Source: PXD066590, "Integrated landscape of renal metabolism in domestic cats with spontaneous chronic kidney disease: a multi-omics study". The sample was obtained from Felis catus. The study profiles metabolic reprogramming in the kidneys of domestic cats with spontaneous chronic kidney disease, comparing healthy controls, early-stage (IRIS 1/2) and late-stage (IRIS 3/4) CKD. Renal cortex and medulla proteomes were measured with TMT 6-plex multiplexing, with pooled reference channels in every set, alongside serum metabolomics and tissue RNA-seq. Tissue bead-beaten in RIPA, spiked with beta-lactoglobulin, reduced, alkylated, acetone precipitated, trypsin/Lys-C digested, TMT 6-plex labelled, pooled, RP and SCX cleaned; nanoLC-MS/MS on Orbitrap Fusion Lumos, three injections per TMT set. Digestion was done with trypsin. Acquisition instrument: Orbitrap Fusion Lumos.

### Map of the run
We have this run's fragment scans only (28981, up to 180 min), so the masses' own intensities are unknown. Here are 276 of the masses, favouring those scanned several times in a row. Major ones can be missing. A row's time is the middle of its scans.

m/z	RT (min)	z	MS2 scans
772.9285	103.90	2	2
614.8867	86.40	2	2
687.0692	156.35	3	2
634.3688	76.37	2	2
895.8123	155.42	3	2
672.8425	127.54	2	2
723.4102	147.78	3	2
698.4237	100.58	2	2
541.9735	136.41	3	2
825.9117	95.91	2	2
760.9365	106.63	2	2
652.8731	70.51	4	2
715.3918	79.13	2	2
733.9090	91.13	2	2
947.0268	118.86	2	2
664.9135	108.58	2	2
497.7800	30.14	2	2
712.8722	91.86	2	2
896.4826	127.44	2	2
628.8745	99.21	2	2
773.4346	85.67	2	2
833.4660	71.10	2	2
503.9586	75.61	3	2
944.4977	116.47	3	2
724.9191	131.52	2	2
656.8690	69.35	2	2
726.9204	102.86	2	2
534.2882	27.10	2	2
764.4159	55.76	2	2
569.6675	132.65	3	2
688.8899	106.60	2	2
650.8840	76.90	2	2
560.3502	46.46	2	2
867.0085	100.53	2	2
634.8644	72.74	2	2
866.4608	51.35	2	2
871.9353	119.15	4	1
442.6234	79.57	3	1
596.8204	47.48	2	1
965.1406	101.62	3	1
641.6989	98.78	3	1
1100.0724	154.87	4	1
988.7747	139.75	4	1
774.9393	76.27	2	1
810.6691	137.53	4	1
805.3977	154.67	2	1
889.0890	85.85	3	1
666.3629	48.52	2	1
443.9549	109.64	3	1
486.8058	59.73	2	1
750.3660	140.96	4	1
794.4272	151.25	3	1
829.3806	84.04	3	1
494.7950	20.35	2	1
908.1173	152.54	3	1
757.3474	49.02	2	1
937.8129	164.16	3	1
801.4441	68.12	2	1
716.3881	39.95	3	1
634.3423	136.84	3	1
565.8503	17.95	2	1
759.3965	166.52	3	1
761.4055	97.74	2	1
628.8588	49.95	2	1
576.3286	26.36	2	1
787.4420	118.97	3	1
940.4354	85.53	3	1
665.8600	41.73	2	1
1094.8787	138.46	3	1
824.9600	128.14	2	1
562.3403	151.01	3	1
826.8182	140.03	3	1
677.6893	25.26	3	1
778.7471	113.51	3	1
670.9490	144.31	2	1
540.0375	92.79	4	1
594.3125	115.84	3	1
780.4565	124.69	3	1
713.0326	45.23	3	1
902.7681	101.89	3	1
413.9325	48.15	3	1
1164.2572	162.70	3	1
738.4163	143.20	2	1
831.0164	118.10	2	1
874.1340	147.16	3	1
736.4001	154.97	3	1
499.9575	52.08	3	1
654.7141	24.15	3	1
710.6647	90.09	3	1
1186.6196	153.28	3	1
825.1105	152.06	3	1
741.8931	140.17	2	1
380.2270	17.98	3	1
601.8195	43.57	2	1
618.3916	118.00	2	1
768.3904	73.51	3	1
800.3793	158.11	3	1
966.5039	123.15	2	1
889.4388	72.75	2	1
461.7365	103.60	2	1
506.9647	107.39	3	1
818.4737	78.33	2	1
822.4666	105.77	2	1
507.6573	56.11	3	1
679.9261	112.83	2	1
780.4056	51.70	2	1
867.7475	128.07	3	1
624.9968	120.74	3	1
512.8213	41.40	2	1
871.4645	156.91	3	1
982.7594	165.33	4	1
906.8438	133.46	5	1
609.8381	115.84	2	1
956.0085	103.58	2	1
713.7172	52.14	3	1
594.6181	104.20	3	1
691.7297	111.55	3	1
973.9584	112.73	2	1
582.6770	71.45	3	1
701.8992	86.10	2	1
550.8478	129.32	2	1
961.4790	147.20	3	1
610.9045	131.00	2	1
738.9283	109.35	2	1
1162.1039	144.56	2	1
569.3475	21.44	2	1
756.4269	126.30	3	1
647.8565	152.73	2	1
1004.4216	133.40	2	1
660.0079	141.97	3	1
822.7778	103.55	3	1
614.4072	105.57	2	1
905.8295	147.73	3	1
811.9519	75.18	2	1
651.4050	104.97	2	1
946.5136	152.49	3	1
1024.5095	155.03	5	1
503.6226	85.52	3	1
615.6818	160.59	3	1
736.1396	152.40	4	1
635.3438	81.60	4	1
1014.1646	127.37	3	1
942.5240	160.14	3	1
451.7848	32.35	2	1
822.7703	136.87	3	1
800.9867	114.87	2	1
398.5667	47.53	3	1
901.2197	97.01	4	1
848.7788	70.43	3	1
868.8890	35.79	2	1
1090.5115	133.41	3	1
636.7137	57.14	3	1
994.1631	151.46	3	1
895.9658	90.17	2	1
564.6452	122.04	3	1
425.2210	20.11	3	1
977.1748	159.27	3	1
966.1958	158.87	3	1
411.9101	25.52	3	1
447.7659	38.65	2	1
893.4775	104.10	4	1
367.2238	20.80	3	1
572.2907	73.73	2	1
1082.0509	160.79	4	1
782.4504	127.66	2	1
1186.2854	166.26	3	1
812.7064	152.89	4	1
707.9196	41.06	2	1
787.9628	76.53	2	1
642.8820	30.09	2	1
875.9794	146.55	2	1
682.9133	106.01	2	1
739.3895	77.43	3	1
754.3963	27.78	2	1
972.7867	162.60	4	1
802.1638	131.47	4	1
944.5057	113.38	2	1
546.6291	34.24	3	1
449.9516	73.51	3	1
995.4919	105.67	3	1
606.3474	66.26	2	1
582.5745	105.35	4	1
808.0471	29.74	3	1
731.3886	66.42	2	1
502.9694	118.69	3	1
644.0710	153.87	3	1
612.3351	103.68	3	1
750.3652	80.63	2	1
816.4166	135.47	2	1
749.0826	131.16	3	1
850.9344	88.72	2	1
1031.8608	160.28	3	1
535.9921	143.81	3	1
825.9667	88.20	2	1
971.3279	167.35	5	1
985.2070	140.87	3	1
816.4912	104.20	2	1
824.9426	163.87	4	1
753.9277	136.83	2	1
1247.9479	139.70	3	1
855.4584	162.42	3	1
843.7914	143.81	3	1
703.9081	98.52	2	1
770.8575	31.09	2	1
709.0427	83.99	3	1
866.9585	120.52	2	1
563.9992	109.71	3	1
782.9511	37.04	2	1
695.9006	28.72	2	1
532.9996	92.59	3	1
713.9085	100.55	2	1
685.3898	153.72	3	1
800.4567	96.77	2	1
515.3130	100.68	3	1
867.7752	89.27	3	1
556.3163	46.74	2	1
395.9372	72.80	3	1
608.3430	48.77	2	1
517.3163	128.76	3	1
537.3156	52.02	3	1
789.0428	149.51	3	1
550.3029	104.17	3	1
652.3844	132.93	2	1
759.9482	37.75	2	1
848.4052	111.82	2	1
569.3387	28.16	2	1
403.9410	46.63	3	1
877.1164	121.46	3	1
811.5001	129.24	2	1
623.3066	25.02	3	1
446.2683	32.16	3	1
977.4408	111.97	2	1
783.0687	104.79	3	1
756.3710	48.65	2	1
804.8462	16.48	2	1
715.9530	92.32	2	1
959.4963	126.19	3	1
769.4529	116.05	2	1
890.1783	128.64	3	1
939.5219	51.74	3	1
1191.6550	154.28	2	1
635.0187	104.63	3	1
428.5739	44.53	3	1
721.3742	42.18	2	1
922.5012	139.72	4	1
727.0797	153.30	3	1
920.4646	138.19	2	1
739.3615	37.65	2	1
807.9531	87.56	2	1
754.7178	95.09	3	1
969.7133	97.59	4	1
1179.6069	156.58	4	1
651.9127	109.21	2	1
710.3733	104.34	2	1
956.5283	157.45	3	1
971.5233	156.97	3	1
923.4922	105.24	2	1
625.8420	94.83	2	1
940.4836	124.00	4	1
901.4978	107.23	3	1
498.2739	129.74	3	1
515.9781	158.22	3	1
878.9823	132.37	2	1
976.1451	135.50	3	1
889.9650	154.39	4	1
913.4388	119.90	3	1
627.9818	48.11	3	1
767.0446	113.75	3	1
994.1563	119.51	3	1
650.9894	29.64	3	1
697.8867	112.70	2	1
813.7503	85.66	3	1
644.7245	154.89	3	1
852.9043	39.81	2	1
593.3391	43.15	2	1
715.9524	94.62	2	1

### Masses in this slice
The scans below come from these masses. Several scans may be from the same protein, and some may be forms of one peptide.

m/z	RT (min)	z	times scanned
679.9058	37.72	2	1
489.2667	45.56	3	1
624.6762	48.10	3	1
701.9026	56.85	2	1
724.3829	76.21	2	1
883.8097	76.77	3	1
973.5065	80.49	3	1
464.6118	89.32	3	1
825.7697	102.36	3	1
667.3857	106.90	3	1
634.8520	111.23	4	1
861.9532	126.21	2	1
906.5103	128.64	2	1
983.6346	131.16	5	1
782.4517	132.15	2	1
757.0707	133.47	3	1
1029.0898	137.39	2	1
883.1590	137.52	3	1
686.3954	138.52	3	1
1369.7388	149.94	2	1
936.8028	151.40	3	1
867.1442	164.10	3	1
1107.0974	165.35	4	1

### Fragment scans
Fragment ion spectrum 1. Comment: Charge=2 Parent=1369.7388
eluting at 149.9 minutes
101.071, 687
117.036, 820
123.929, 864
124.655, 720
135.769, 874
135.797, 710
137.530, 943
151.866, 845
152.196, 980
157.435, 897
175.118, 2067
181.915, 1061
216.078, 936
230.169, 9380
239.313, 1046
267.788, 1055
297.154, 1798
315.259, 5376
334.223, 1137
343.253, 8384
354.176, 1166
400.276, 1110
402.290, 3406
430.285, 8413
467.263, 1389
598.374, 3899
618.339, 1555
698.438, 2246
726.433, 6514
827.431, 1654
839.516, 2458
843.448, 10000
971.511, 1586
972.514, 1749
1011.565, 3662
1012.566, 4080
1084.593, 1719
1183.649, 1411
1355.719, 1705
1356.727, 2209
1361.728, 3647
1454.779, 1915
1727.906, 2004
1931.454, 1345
ID: [TMT6plex]-LSPAQLGDIC[Carbamidomethyl]VGNVLQPGAGAIMAR at M+1
Confidence: low, 55%
Runners-up: [TMT6plex]-LSPAQLGDIC[Carbamidomethyl]VGN[Deamidated]VLQPGAGAIMAR, low, 45%
From: Acetyl-CoA acyltransferase 1 (ACAA1, A0ABI7WP67)
Peak assignments (top candidate):
843.448,y9
230.169,whole tag
430.285,b2
343.253,b1
726.433,b5
315.259,a1
1012.566,b8 isotope
598.374,b4
1011.565,b8
402.290,a2
839.516,b6
698.438,a5
175.118,y1
297.154,int. PAQ
972.514,y10 isotope
1084.593,y11
971.511,y10
618.339,y6
1183.649,y12
467.263,int. PAQLG
354.176,int. QPGA
101.071,imm Q

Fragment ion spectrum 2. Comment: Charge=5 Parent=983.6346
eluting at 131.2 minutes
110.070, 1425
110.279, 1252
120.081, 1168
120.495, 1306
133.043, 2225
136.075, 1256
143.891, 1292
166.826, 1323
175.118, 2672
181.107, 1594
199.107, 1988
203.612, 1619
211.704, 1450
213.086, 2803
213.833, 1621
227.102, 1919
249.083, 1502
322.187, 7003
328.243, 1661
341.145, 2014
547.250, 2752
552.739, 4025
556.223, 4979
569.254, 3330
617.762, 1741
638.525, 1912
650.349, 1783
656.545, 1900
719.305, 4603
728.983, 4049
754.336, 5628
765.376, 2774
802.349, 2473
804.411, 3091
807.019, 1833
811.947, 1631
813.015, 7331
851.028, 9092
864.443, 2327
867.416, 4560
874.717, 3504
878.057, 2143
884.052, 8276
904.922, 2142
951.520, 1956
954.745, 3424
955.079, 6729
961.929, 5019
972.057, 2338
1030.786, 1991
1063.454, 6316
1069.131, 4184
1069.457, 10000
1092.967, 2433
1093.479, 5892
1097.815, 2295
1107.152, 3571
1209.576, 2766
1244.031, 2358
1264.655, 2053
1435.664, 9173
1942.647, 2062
ID: [TMT6plex]-DSDGDGRGDAC[Carbamidomethyl]K[TMT6plex]DDFDHDNVPDIDDIC[Carbamidomethyl]PENIDISETDFR at M+1
Confidence: high, 90%
Runners-up: none found
From: Thrombospondin 1 (THBS1, A0ABI7YQD1)
Peak assignments:
1069.457,b25+++ isotope
1435.664,y12
851.028,b19+++
884.052,b20+++
813.015,b18+++
322.187,y2
955.079,b22+++ isotope
754.336,y6
961.929,b14++
556.223,int. PDIDD
719.305,b5
867.416,y7
1069.131,b25+++
728.983,b16+++
552.739,b9++
954.745,b22+++
569.254,int. PENID
213.086,int. PD
1209.576,y10
547.250,b3
175.118,y1
1092.967,b16++
133.043,imm C(cam)
341.145,int. PEN
1030.786,b24+++
199.107,int. PE-CO
227.102,int. PE
110.070,imm H
120.081,imm F

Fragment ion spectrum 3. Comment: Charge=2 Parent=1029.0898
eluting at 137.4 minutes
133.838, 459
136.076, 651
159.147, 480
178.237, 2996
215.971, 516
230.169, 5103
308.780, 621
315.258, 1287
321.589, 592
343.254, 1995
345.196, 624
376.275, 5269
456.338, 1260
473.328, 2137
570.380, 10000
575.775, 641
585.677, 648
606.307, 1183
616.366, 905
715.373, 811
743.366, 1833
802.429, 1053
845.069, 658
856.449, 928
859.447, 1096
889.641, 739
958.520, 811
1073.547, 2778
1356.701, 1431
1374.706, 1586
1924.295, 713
ID: [TMT6plex]-ILC[Carbamidomethyl]GEGVDTLSLPPK[TMT6plex]
Confidence: very high, 99%
Runners-up: none found
From: Aldehyde dehydrogenase domain-containing protein (ALDH8A1, A0ABI7X8L8)
Peak assignments:
570.380,y3
376.275,y1
230.169,whole tag
1073.547,b8
473.328,y2
343.254,b1
1374.706,b11
1356.701,b11-H2O
315.258,a1
456.338,b2
859.447,b6
802.429,b5
616.366,b3
958.520,b7

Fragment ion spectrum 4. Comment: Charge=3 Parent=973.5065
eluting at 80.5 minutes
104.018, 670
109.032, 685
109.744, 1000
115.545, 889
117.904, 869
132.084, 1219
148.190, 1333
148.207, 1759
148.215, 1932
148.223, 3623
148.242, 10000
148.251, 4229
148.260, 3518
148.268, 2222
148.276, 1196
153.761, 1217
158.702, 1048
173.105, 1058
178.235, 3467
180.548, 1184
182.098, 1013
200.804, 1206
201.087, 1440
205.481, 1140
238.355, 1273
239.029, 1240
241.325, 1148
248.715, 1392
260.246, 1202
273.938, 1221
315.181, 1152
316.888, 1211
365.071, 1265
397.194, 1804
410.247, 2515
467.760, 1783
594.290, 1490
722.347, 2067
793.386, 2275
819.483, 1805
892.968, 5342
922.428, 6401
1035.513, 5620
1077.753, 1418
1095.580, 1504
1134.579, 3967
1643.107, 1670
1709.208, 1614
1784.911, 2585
ID: [TMT6plex]-GC[Carbamidomethyl]FQAEIVPVTTTVHDDK[TMT6plex]GTER
Confidence: high, 90%
Runners-up: none found
From: Acetyl-CoA acyltransferase 1 (ACAA1, A0ABI7WP67)
Peak assignments:
922.428,b6
1035.513,b7
892.968,y14++
1134.579,b8
410.247,y5++
793.386,b5
722.347,b4
819.483,y5
467.760,y6++
594.290,b3

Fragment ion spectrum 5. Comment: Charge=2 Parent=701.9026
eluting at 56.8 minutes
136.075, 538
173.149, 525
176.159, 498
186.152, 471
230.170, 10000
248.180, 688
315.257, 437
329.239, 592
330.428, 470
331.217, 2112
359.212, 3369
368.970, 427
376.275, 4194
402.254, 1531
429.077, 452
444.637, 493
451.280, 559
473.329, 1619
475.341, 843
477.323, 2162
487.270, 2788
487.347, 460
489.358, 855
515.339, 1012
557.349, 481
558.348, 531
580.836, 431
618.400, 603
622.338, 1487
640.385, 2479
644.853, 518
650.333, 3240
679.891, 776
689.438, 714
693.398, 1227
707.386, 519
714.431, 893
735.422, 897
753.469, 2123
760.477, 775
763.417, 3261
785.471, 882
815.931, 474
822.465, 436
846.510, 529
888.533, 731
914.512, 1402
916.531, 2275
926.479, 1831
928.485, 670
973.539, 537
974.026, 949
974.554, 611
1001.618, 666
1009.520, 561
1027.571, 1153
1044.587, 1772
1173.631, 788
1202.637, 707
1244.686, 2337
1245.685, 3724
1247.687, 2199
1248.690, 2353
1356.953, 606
ID: [TMT6plex]-EQYLYTK[TMT6plex]
Confidence: very high, 99%
Runners-up: none found
From: AAA+ ATPase domain-containing protein (AFG3L2, A0ABI7W9F3)
Peak assignments:
230.170,whole tag
376.275,y1
359.212,b1
763.417,b4
650.333,b3
487.270,b2
640.385,y3
916.531,y5
477.323,y2
753.469,y4
331.217,a1
926.479,b5
1044.587,y6
622.338,a3
1027.571,y6-NH3
735.422,a4
1009.520,b6-H2O
136.075,imm Y

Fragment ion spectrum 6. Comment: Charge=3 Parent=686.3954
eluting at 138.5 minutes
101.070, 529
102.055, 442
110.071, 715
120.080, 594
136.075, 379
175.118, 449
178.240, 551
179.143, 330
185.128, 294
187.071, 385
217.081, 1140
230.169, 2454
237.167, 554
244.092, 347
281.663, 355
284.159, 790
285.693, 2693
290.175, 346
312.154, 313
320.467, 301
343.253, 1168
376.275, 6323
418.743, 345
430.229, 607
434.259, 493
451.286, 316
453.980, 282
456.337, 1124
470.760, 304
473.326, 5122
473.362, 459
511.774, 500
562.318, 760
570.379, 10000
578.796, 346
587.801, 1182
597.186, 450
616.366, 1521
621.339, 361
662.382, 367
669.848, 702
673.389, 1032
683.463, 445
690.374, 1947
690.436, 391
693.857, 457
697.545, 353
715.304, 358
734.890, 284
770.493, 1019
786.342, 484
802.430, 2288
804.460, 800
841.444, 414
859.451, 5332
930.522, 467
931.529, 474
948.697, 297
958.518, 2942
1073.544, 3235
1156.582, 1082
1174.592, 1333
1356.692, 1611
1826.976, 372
Same neutral mass as scan 3, at another charge. The peaks in common include that scan's b3, b5, b6, b7, b8, y1, y2 and y3.
ID: [TMT6plex]-ILC[Carbamidomethyl]GEGVDTLSLPPK[TMT6plex]
Confidence: very high, 99%
Runners-up: none found
From: Aldehyde dehydrogenase domain-containing protein (ALDH8A1, A0ABI7X8L8)
Peak assignments:
570.379,y3
376.275,y1
859.451,b6
473.326,y2
1073.544,b8
958.518,b7
285.693,y3++
230.169,whole tag
802.430,b5
1356.692,b11-H2O
616.366,b3
1174.592,b9
343.253,b1
217.081,int. DT
456.337,b2
1156.582,b9-H2O
673.389,b4
770.493,y5
237.167,y2++
931.529,a7 isotope
930.522,a7
683.463,y4
102.055,imm E
841.444,b6-H2O
187.071,int. GE
244.092,int. GEG

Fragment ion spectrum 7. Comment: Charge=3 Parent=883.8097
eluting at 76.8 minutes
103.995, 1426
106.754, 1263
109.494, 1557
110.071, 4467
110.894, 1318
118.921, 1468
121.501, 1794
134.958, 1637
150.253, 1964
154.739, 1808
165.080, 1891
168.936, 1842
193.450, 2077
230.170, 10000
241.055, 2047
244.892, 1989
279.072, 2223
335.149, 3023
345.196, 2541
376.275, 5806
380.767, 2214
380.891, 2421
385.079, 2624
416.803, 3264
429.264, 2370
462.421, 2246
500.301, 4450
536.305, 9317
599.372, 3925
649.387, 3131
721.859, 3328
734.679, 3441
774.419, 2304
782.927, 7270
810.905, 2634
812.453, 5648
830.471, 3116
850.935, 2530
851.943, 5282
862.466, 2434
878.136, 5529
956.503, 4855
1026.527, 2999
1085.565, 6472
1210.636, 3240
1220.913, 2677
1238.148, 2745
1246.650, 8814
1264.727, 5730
ID: [TMT6plex]-AQAVLEEDHYGMEDVK[TMT6plex]K[TMT6plex]
Confidence: very high, 99%
Runners-up: none found
From: Lon protease homolog, mitochondrial (LONP1, A0ABI7ZML1)
Peak assignments:
230.170,whole tag
782.927,y9++
1085.565,b8
376.275,y1
1264.727,y7
878.136,precursor-NH3+++
110.071,imm H
500.301,b3
599.372,b4
721.859,b11++
416.803,y3++
429.264,b2
774.419,y9-NH3++

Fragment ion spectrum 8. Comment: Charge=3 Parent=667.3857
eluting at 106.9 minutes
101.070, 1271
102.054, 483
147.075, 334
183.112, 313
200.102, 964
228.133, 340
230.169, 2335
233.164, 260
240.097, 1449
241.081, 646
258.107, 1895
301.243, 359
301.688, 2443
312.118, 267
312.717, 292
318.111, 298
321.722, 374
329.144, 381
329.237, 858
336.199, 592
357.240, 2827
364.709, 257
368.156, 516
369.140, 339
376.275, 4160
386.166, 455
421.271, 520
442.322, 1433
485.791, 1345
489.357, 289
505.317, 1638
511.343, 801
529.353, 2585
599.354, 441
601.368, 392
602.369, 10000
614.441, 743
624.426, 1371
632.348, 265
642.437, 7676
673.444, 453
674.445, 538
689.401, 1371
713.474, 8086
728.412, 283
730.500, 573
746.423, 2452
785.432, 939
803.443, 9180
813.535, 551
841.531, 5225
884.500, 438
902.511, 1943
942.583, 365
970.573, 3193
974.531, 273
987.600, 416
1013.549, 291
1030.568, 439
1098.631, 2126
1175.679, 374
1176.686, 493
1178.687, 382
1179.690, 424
ID: [TMT6plex]-VLSLAQEQVGGSPEK[TMT6plex]
Confidence: very high, 99%
Runners-up: none found
From: C4a anaphylatoxin (A0ABI7YU38)
Peak assignments:
602.369,y3
803.443,y6
713.474,b5
642.437,b4
841.531,b6
376.275,y1
970.573,b7
529.353,b3
746.423,y5
301.688,y3++
230.169,whole tag
1098.631,b8
902.511,y7
258.107,int. QE
505.317,y2
240.097,int. QE-H2O
442.322,b2
624.426,b4-H2O
689.401,y4
101.070,imm Q
200.102,int. AQ
785.432,y6-H2O
329.237,b1
511.343,b3-H2O
614.441,a4
336.199,y4-H2O++
813.535,a6
368.156,int. QEQ-H2O
102.054,imm E
386.166,int. QEQ
1030.568,y8
884.500,y7-H2O
1179.690,b9-H2O
329.144,int. AQE
942.583,a7
301.243,a1
228.133,int. QV
1013.549,y8-NH3
728.412,y5-H2O
364.709,y5-H2O++

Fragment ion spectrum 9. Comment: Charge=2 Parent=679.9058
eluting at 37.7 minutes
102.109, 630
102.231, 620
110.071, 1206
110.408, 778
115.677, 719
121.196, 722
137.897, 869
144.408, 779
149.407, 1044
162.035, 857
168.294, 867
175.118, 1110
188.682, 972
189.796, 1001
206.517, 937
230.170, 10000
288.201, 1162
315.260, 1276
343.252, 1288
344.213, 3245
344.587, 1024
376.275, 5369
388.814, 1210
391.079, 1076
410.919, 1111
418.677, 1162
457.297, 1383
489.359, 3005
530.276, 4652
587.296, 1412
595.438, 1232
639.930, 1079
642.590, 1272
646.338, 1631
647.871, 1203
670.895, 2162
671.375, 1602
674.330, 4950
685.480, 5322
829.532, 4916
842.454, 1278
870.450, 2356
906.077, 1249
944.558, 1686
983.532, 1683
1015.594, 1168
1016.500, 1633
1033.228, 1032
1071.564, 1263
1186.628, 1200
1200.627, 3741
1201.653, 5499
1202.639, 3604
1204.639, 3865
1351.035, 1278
ID: [TMT6plex]-NADGSPVLK[TMT6plex]
Confidence: very high, 99%
Runners-up: none found
From: Glutathione synthetase (GSS, A0ABI8A7W8)
Peak assignments:
230.170,whole tag
376.275,y1
685.480,y4
674.330,b5
829.532,y6
530.276,b3
344.213,b1
489.359,y2
870.450,b7
670.895,precursor-H2O++
944.558,y7
983.532,b8
646.338,a5
587.296,b4
842.454,a7
1015.594,y8

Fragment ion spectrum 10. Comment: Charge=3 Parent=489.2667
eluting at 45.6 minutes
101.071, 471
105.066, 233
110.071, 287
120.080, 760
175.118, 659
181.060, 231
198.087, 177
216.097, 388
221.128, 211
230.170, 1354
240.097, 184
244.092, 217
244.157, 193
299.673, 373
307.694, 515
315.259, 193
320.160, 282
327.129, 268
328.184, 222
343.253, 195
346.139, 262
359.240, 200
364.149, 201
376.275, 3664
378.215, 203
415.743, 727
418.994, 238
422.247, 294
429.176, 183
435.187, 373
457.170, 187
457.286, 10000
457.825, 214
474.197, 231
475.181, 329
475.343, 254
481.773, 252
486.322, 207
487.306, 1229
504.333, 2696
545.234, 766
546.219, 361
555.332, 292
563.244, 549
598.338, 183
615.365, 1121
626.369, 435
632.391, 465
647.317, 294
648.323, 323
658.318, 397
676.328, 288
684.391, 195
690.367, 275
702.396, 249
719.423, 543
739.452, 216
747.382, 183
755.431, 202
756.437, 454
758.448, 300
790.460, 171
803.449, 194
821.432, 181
ID: QDTFALASQQK[TMT6plex]
Confidence: very high, 99%
Runners-up: none found
From: Acetyl-CoA acyltransferase 1 (ACAA1, A0ABI7WP67)
Peak assignments:
376.275,y1
504.333,y2
230.170,whole tag
487.306,y2-NH3
615.365,y3-NH3
545.234,b5-H2O
120.080,imm F
563.244,b5
719.423,y4
101.071,a1
632.391,y3
658.318,b6-H2O
216.097,a2
435.187,int. DTFA
546.219,b5-NH3
475.181,b4-NH3
676.328,b6
320.160,int. TFA
327.129,b3-H2O
346.139,int. DTF-H2O
702.396,y4-NH3
474.197,b4-H2O
244.092,b2
486.322,y2-H2O
364.149,int. DTF
244.157,y2-NH3++
790.460,y5

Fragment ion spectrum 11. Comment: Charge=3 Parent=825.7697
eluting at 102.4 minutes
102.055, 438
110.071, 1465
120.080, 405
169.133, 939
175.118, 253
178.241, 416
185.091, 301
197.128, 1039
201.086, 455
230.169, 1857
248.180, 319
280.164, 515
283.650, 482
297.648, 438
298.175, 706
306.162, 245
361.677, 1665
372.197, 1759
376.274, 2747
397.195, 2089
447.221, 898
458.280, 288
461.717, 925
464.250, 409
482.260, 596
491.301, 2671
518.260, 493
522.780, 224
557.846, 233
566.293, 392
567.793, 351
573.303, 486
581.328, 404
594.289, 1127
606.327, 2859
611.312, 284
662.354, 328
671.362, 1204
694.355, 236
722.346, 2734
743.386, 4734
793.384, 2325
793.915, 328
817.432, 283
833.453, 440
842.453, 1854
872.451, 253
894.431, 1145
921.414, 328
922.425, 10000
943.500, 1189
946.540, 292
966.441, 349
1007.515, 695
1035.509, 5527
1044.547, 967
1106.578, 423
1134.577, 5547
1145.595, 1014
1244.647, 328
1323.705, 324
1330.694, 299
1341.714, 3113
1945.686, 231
Compared with scan 4, the neutral mass is about 443.21 Da lighter. The peaks in common include scan 4's b3, b4, b5, b6, b7 and b8. Moved by the same mass, divided by the ion's charge: scan 4's y5 to 376.274 (y1 here), y14++ to 671.362 (y10++ here).
ID: [TMT6plex]-GC[Carbamidomethyl]FQAEIVPVTTTVHDDK[TMT6plex]
Confidence: very high, 99%
Runners-up: none found
From: Acetyl-CoA acyltransferase 1 (ACAA1, A0ABI7WP67)
Peak assignments:
922.425,b6
1134.577,b8
1035.509,b7
743.386,y4
1341.714,y10
606.327,y3
376.274,y1
722.346,b4
491.301,y2
793.384,b5
230.169,whole tag
842.453,y5
372.197,y4++
110.071,imm H
671.362,y10++
943.500,y6
894.431,a6
594.289,b3
197.128,int. VP
1145.595,y8
1044.547,y7
169.133,int. VP-CO
447.221,b2
298.175,int. PVT
1007.515,a7
280.164,int. PVT-H2O
573.303,y8++
201.086,int. AE
833.453,y13-NH3++
102.055,imm E
1106.578,a8
120.080,imm F
566.293,a3
662.354,y10-H2O++
1323.705,y10-H2O
1330.694,b10
694.355,a4
522.780,y7++

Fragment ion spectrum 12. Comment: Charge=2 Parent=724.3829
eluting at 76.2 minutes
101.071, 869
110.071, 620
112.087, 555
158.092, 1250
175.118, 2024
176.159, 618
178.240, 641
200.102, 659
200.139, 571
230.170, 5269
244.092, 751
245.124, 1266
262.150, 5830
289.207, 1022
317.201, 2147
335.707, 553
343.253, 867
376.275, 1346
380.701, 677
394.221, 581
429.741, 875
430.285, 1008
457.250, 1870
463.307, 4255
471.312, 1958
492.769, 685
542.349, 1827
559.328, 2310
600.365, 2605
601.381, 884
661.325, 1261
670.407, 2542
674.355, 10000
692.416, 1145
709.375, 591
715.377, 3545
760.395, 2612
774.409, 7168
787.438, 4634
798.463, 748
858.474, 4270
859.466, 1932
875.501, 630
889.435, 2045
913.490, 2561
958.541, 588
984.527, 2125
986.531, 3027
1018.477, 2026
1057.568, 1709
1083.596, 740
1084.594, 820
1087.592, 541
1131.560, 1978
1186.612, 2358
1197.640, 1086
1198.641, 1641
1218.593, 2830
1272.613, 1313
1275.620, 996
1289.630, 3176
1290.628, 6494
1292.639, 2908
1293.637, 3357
ID: [TMT6plex]-SLEDLAQAESR
Confidence: very high, 99%
Runners-up: none found
From: Aldehyde dehydrogenase domain-containing protein (ALDH8A1, A0ABI7X8L8)
Peak assignments:
674.355,b4
774.409,y7
262.150,y2
230.170,whole tag
787.438,b5
858.474,b6
715.377,precursor-H2O++
986.531,b7
1186.612,b9
559.328,b3
317.201,b1
889.435,y8
1018.477,y9
175.118,y1
1131.560,y10
1057.568,b8
245.124,y2-NH3
661.325,y6
158.092,y1-NH3
289.207,a1
430.285,b2
101.071,imm Q
200.102,int. AQ
958.541,a7
112.087,imm R-NH3

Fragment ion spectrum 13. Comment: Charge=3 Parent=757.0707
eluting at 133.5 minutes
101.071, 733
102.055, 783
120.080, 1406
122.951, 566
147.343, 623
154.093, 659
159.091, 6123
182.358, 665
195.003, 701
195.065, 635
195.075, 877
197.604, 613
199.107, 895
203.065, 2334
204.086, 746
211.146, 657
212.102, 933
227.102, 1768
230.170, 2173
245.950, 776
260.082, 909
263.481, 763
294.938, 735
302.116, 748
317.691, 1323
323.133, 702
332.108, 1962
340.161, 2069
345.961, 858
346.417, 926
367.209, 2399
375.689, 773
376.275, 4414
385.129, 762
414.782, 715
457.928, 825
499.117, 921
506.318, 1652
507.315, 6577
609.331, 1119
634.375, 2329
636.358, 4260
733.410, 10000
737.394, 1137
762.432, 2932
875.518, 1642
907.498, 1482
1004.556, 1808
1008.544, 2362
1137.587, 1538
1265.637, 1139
ID: [TMT6plex]-LYQQLEQETGIQTGYIR
Confidence: very high, 99%
Runners-up: none found
From: Rhodanese domain-containing protein (PDPR, A0ABI7W0Z3)
Peak assignments:
762.432,b4
1008.544,y9
634.375,b3
230.170,whole tag
1004.556,b6
506.318,b2
875.518,b5
1137.587,y10
907.498,y8
1265.637,y11
737.394,y6
609.331,y5
102.055,imm E
101.071,imm Q

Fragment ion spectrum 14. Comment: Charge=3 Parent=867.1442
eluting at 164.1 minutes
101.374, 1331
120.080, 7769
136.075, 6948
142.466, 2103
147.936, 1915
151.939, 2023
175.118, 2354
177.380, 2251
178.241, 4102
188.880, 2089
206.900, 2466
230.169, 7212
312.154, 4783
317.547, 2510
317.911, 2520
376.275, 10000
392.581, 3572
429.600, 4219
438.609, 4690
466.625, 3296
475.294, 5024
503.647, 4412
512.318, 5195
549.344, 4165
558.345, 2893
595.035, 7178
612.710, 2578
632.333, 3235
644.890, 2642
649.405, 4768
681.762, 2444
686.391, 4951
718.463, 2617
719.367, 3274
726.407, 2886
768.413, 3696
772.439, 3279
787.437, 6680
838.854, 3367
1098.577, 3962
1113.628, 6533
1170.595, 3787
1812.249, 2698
ID: [TMT6plex]-DVLETPVDLAGFPALLSDTAGLR
Confidence: high, 90%
Runners-up: none found
From: TrmE-type G domain-containing protein (GTPBP3, A0ABI8A7D1)
Peak assignments:
120.080,imm F
230.169,whole tag
787.437,b5
1113.628,y11
686.391,b4
312.154,int. PVD
1098.577,b8
719.367,y7
632.333,y6
175.118,y1

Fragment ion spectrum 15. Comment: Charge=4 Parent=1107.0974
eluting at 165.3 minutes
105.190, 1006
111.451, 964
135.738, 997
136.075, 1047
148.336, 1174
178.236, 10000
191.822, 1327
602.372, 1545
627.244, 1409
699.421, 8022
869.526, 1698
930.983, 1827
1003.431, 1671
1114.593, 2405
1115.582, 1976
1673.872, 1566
ID: [TMT6plex]-AGLTVNDVDIFEINEAFASQAVYC[Carbamidomethyl]VEK[TMT6plex]LGLPPEK[TMT6plex] at M+1
Confidence: low, 55%
Runners-up: none found
From: Acetyl-CoA acyltransferase 1 (ACAA1, A0ABI7WP67), if the peptide is right
Peak assignments:
699.421,y4
1114.593,b9
869.526,y6
602.372,y3
136.075,imm Y

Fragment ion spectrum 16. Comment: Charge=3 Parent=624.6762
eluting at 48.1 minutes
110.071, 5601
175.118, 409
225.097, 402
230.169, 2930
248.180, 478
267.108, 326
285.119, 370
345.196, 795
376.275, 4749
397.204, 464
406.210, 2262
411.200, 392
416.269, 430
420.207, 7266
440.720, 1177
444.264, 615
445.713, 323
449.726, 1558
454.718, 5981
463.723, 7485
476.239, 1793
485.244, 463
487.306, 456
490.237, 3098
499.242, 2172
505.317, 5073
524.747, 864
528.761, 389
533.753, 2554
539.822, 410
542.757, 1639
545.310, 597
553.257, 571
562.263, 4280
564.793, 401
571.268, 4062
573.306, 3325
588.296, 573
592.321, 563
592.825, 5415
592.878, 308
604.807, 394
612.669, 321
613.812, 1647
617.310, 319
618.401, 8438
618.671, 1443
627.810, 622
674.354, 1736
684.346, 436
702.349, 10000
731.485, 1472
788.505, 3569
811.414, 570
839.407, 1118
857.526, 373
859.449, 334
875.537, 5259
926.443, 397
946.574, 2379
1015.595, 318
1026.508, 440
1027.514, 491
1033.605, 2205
ID: [TMT6plex]-DVEEHSASGILEK[TMT6plex]
Confidence: very high, 99%
Runners-up: none found
From: Anion exchange protein (SLC4A1, A0ABI7ZBZ1)
Peak assignments:
702.349,b4
618.401,y3
463.723,b6++
420.207,b5++
454.718,b6-H2O++
110.071,imm H
875.537,y6
505.317,y2
376.275,y1
562.263,b9-H2O++
571.268,b9++
788.505,y5
573.306,b3
490.237,b7-H2O++
230.169,whole tag
533.753,b8-H2O++
946.574,y7
1033.605,y8
499.242,b7++
674.354,a4
542.757,b8++
731.485,y4
618.671,precursor-H2O+++
839.407,b5
345.196,b1
627.810,b10++
444.264,b2
545.310,a3
811.414,a5
487.306,y2-H2O
684.346,b11++
416.269,a2
225.097,int. HS
926.443,b6
411.200,b5-H2O++
857.526,y6-H2O
267.108,int. EH
1015.595,y8-H2O

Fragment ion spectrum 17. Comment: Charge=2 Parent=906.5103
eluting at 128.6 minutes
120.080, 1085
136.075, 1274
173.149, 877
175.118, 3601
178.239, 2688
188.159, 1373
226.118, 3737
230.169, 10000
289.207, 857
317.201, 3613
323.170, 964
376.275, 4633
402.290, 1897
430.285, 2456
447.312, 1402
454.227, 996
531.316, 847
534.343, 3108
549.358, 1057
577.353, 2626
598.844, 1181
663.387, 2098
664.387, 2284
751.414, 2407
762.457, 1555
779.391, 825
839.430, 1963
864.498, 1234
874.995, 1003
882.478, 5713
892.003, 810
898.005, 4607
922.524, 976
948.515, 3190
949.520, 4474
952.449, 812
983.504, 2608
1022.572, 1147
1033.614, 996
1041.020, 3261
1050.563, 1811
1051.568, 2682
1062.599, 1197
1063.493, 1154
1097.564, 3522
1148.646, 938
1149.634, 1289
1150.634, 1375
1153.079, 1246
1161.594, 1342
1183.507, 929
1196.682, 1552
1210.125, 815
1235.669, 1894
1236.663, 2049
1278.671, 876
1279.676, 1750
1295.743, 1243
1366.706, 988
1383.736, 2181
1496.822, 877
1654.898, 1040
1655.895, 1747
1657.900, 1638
ID: [TMT6plex]-SLFSSIGEVESAK[TMT6plex]
Confidence: very high, 99%
Runners-up: none found
From: ELAV-like protein (ELAVL1, A0ABI8AG74)
Peak assignments:
230.169,whole tag
376.275,y1
898.005,precursor-NH3++
317.201,b1
948.515,y7
534.343,y3
577.353,b3
430.285,b2
751.414,b5
664.387,b4
663.387,y4
1236.663,y10 isotope
402.290,a2
1235.669,y10
1050.563,b8
762.457,y5
447.312,y2
1150.634,b9 isotope
1149.634,b9
864.498,b6
1022.572,a8
120.080,imm F
549.358,a3
1148.646,y9
1278.671,b10
289.207,a1

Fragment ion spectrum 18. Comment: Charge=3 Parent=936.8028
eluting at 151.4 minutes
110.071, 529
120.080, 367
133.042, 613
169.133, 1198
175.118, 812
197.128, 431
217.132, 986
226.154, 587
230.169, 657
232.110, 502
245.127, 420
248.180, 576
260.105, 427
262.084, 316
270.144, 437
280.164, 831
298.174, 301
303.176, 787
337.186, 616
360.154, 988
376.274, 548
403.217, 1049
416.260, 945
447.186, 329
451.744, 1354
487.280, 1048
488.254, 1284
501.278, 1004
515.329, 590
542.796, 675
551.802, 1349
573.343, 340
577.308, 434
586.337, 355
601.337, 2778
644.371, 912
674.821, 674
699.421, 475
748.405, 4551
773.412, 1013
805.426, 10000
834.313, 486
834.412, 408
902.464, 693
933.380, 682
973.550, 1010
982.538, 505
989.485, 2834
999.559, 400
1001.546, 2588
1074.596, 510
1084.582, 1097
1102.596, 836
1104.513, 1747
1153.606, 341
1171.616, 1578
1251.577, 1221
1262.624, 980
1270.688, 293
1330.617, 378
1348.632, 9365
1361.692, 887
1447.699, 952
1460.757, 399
ID: [TMT6plex]-EEIFGPVTC[Carbamidomethyl]VVPFDSEEEVIQR
Confidence: very high, 99%
Runners-up: none found
From: Aldehyde dehydrogenase domain-containing protein (ALDH8A1, A0ABI7X8L8)
Peak assignments:
805.426,b5
1348.632,y11
748.405,b4
989.485,y8
601.337,b3
1001.546,b7
1104.513,y9
488.254,b2
1251.577,y10
169.133,int. PV-CO
1084.582,b8-H2O
773.412,y6
973.550,a7
360.154,int. PFD
217.132,int. PF-CO
1262.624,b9
1447.699,y12
416.260,y3
644.371,y5
1361.692,b10
1102.596,b8
280.164,int. PVT-H2O
175.118,y1
303.176,y2
674.821,y11++
230.169,whole tag
133.042,imm C(cam)
515.329,y4
1074.596,a8
232.110,int. C[Carbamidomethyl]V-CO
197.128,int. PV
260.105,int. C[Carbamidomethyl]V
245.127,int. PF
1460.757,b11
1330.617,y11-H2O
120.080,imm F
573.343,a3
447.186,int. PFDS
262.084,int. TC[Carbamidomethyl]
298.174,int. PVT

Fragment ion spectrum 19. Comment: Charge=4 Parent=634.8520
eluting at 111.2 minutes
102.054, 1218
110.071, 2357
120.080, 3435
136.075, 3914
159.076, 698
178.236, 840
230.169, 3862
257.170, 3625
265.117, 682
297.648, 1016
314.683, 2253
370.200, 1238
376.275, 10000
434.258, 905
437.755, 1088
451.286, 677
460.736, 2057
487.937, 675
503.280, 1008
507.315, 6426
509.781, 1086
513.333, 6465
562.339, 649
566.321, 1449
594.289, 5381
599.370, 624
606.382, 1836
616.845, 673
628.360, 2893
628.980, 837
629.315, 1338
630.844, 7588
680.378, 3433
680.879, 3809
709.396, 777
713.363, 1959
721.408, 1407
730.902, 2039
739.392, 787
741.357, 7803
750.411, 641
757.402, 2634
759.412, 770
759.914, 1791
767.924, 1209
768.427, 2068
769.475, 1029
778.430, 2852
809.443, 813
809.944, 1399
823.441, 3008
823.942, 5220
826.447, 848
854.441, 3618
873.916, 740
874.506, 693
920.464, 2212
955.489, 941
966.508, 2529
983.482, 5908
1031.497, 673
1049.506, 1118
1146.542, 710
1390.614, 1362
ID: [TMT6plex]-GDK[TMT6plex]DGSLEVTGQLGDVMK[TMT6plex]
Confidence: very high, 99%
Runners-up: none found
From: Lon protease homolog, mitochondrial (LONP1, A0ABI7ZML1)
Peak assignments:
376.275,y1
630.844,b8++
507.315,y2
823.942,b12++ isotope
230.169,whole tag
680.879,b9++ isotope
680.378,b9++
823.441,b12++
778.430,y5
730.902,b10++
606.382,y3
759.914,y12++
566.321,b7++
721.408,y4
102.054,imm E
437.755,b4++
509.781,b6++
759.412,b11++
874.506,b4
750.411,b11-H2O++
Looks chimeric with: [TMT6plex]-GFC[Carbamidomethyl]FLEYEDHK[TMT6plex]/3 at m/z 634.99, with b2 434.258, y2 513.333, b3 594.289, y3 628.360, b4 741.357, y4 757.402, b5 854.441, y5 920.464, b6 983.482, y6 1049.506, b7 1146.542, b9 1390.614

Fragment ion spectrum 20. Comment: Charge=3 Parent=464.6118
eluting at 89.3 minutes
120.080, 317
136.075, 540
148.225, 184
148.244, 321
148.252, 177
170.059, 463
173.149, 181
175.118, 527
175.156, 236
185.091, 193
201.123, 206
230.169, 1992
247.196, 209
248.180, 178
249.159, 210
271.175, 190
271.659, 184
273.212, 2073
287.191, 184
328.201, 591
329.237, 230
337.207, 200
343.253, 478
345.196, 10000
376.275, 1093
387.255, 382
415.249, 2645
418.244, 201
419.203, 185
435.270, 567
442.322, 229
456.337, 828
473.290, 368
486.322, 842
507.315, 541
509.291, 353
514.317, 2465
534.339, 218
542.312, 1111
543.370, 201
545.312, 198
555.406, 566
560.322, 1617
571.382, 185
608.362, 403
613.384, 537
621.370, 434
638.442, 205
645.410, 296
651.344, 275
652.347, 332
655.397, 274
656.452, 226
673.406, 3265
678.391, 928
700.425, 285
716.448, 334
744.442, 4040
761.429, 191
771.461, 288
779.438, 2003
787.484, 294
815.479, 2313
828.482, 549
ID: [TMT6plex]-GQVVTGSVFLR
Confidence: very high, 99%
Runners-up: none found
From: C4a anaphylatoxin (A0ABI7YU38)
Peak assignments:
415.249,b2
514.317,b3
779.438,y7
230.169,whole tag
678.391,y6
486.322,a3
435.270,y3
613.384,b4
175.118,y1
621.370,y5
387.255,a2
120.080,imm F
534.339,y4
418.244,y3-NH3
761.429,y7-H2O
271.175,y2-NH3
287.191,b1

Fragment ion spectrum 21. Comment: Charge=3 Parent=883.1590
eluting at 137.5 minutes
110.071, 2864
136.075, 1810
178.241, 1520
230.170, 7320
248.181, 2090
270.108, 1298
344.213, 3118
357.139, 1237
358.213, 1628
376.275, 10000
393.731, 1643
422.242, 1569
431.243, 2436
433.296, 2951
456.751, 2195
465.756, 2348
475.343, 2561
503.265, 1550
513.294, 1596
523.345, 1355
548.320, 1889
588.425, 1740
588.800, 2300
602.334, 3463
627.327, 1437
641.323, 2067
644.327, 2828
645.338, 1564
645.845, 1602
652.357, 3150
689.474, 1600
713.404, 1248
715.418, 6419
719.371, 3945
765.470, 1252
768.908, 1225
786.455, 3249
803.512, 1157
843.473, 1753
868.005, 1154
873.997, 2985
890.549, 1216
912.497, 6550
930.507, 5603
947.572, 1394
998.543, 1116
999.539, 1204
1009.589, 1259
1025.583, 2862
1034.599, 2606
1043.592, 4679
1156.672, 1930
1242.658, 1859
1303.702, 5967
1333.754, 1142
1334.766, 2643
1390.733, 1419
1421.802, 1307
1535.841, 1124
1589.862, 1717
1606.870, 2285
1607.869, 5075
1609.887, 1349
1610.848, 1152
ID: [TMT6plex]-ADSVLAGSLITSPGDSGSNTLVK[TMT6plex]
Confidence: very high, 99%
Runners-up: none found
From: Eukaryotic translation initiation factor 2 alpha kinase 2 (EIF2AK2, A0ABI7XKS8)
Peak assignments:
376.275,y1
230.170,whole tag
912.497,b8-H2O
715.418,b5
1303.702,y11
930.507,b8
1043.592,b9
602.334,b4
786.455,b6
652.357,y11++
1025.583,b9-H2O
1034.599,y8
475.343,y2
1156.672,b10
843.473,b7
588.425,y3
689.474,y4
503.265,b3
1390.733,y12
947.572,y7
270.108,int. PGD
357.139,int. SPGD
890.549,y6
803.512,y5

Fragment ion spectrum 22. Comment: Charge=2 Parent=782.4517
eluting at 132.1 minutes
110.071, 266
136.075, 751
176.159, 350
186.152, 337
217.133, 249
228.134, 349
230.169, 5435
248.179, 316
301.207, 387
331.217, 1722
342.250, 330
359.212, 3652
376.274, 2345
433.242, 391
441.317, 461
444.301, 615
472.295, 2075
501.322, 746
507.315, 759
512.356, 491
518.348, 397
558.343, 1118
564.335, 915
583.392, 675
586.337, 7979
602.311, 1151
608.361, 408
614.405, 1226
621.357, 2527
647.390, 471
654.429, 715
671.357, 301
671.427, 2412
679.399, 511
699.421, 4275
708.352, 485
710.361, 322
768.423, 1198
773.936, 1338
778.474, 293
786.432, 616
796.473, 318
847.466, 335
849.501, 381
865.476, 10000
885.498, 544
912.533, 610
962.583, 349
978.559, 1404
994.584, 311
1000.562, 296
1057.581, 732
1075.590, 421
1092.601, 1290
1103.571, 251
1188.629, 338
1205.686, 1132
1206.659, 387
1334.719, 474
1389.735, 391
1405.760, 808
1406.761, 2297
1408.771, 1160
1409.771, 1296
ID: [TMT6plex]-ELNLPFGGMK[TMT6plex]
Confidence: very high, 99%
Runners-up: none found
From: Aldehyde dehydrogenase domain-containing protein (ALDH8A1, A0ABI7X8L8)
Peak assignments:
865.476,y6
586.337,b3
230.169,whole tag
699.421,b4
359.212,b1
621.357,y4
671.427,a4
376.274,y1
472.295,b2
331.217,a1
978.559,y7
773.936,precursor-NH3++
1092.601,y8
768.423,y5
1205.686,y9
558.343,a3
564.335,y3
507.315,y2
1057.581,b8
444.301,a2
433.242,y6++
228.134,int. LN
1188.629,b9
796.473,b5
1000.562,b7

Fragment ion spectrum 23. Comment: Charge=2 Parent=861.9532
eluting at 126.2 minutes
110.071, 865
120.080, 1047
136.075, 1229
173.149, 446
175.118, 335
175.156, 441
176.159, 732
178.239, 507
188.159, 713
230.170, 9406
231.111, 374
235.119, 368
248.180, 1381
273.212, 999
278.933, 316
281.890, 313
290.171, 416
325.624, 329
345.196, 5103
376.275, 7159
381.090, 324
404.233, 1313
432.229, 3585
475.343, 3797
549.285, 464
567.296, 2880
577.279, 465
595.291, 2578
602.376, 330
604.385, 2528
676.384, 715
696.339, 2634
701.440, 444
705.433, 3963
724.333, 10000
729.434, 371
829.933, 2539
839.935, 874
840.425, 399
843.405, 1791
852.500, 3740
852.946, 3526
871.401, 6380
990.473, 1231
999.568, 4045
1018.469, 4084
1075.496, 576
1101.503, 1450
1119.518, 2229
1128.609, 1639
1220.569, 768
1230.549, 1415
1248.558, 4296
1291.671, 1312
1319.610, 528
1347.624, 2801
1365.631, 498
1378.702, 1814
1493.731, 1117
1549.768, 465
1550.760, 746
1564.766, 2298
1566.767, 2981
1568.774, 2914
ID: [TMT6plex]-DSYEFFTEVK[TMT6plex]
Confidence: very high, 99%
Runners-up: none found
From: Aldehyde dehydrogenase domain-containing protein (ALDH8A1, A0ABI7X8L8)
Peak assignments:
724.333,b4
230.170,whole tag
376.275,y1
871.401,b5
345.196,b1
1248.558,b8
1018.469,b6
999.568,y6
705.433,y4
475.343,y2
852.500,y5
432.229,b2
852.946,precursor-H2O++
567.296,a3
1347.624,b9
696.339,a4
595.291,b3
604.385,y3
1119.518,b7
1378.702,y9
843.405,a5
1128.609,y7
1101.503,b7-H2O
1230.549,b8-H2O
404.233,a2
1291.671,y8
990.473,a6
136.075,imm Y
120.080,imm F
1220.569,a8
577.279,b3-H2O

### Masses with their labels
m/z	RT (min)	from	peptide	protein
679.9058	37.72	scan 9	[TMT6plex]-NADGSPVLK[TMT6plex]	GSS
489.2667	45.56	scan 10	QDTFALASQQK[TMT6plex]	ACAA1
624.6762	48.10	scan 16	[TMT6plex]-DVEEHSASGILEK[TMT6plex]	SLC4A1
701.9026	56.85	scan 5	[TMT6plex]-EQYLYTK[TMT6plex]	AFG3L2
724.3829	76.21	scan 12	[TMT6plex]-SLEDLAQAESR	ALDH8A1
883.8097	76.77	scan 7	[TMT6plex]-AQAVLEEDHYGMEDVK[TMT6plex]K[TMT6plex]	LONP1
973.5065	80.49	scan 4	[TMT6plex]-GC[Carbamidomethyl]FQAEIVPVTTTVHDDK[TMT6plex]GTER	ACAA1
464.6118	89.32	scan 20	[TMT6plex]-GQVVTGSVFLR	C4a anaphylatoxin (A0ABI7YU38)
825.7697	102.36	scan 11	[TMT6plex]-GC[Carbamidomethyl]FQAEIVPVTTTVHDDK[TMT6plex]	ACAA1
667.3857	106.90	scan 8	[TMT6plex]-VLSLAQEQVGGSPEK[TMT6plex]	C4a anaphylatoxin (A0ABI7YU38)
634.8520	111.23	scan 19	[TMT6plex]-GDK[TMT6plex]DGSLEVTGQLGDVMK[TMT6plex]	LONP1
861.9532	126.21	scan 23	[TMT6plex]-DSYEFFTEVK[TMT6plex]	ALDH8A1
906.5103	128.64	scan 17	[TMT6plex]-SLFSSIGEVESAK[TMT6plex]	ELAVL1
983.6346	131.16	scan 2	[TMT6plex]-DSDGDGRGDAC[Carbamidomethyl]K[TMT6plex]DDFDHDNVPDIDDIC[Carbamidomethyl]PENIDISETDFR at M+1	THBS1
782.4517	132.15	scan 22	[TMT6plex]-ELNLPFGGMK[TMT6plex]	ALDH8A1
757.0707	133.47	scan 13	[TMT6plex]-LYQQLEQETGIQTGYIR	PDPR
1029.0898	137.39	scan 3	[TMT6plex]-ILC[Carbamidomethyl]GEGVDTLSLPPK[TMT6plex]	ALDH8A1
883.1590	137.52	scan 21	[TMT6plex]-ADSVLAGSLITSPGDSGSNTLVK[TMT6plex]	EIF2AK2
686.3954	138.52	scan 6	[TMT6plex]-ILC[Carbamidomethyl]GEGVDTLSLPPK[TMT6plex]	ALDH8A1
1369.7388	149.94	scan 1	[TMT6plex]-LSPAQLGDIC[Carbamidomethyl]VGNVLQPGAGAIMAR at M+1 (uncertain)	ACAA1
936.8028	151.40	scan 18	[TMT6plex]-EEIFGPVTC[Carbamidomethyl]VVPFDSEEEVIQR	ALDH8A1
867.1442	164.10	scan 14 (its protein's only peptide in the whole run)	[TMT6plex]-DVLETPVDLAGFPALLSDTAGLR	GTPBP3 (rests on one peptide)
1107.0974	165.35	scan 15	[TMT6plex]-AGLTVNDVDIFEINEAFASQAVYC[Carbamidomethyl]VEK[TMT6plex]LGLPPEK[TMT6plex] at M+1 (uncertain)	ACAA1, if the peptide is right

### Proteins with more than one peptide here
- Scans 1, 4, 10 and 11: 4 peptides of Acetyl-CoA acyltransferase 1 (ACAA1, A0ABI7WP67). These scans cover residues 80-104, 201-211 and 219-240 of its 426 residues. Scan 15 may belong here too.
- Scans 3, 6, 12, 18, 22 and 23: 5 peptides of Aldehyde dehydrogenase domain-containing protein (ALDH8A1, A0ABI7X8L8). These scans cover residues 114-124, 383-397, 421-442, 483-492 and 503-512 of its 518 residues.
- Scans 7 and 19: 2 peptides of Lon protease homolog, mitochondrial (LONP1, A0ABI7ZML1). These scans cover residues 484-500 and 795-812 of its 960 residues.
- Scans 8 and 20: 2 peptides of C4a anaphylatoxin (A0ABI7YU38). These scans cover residues 154-164 and 1189-1203 of its 1848 residues.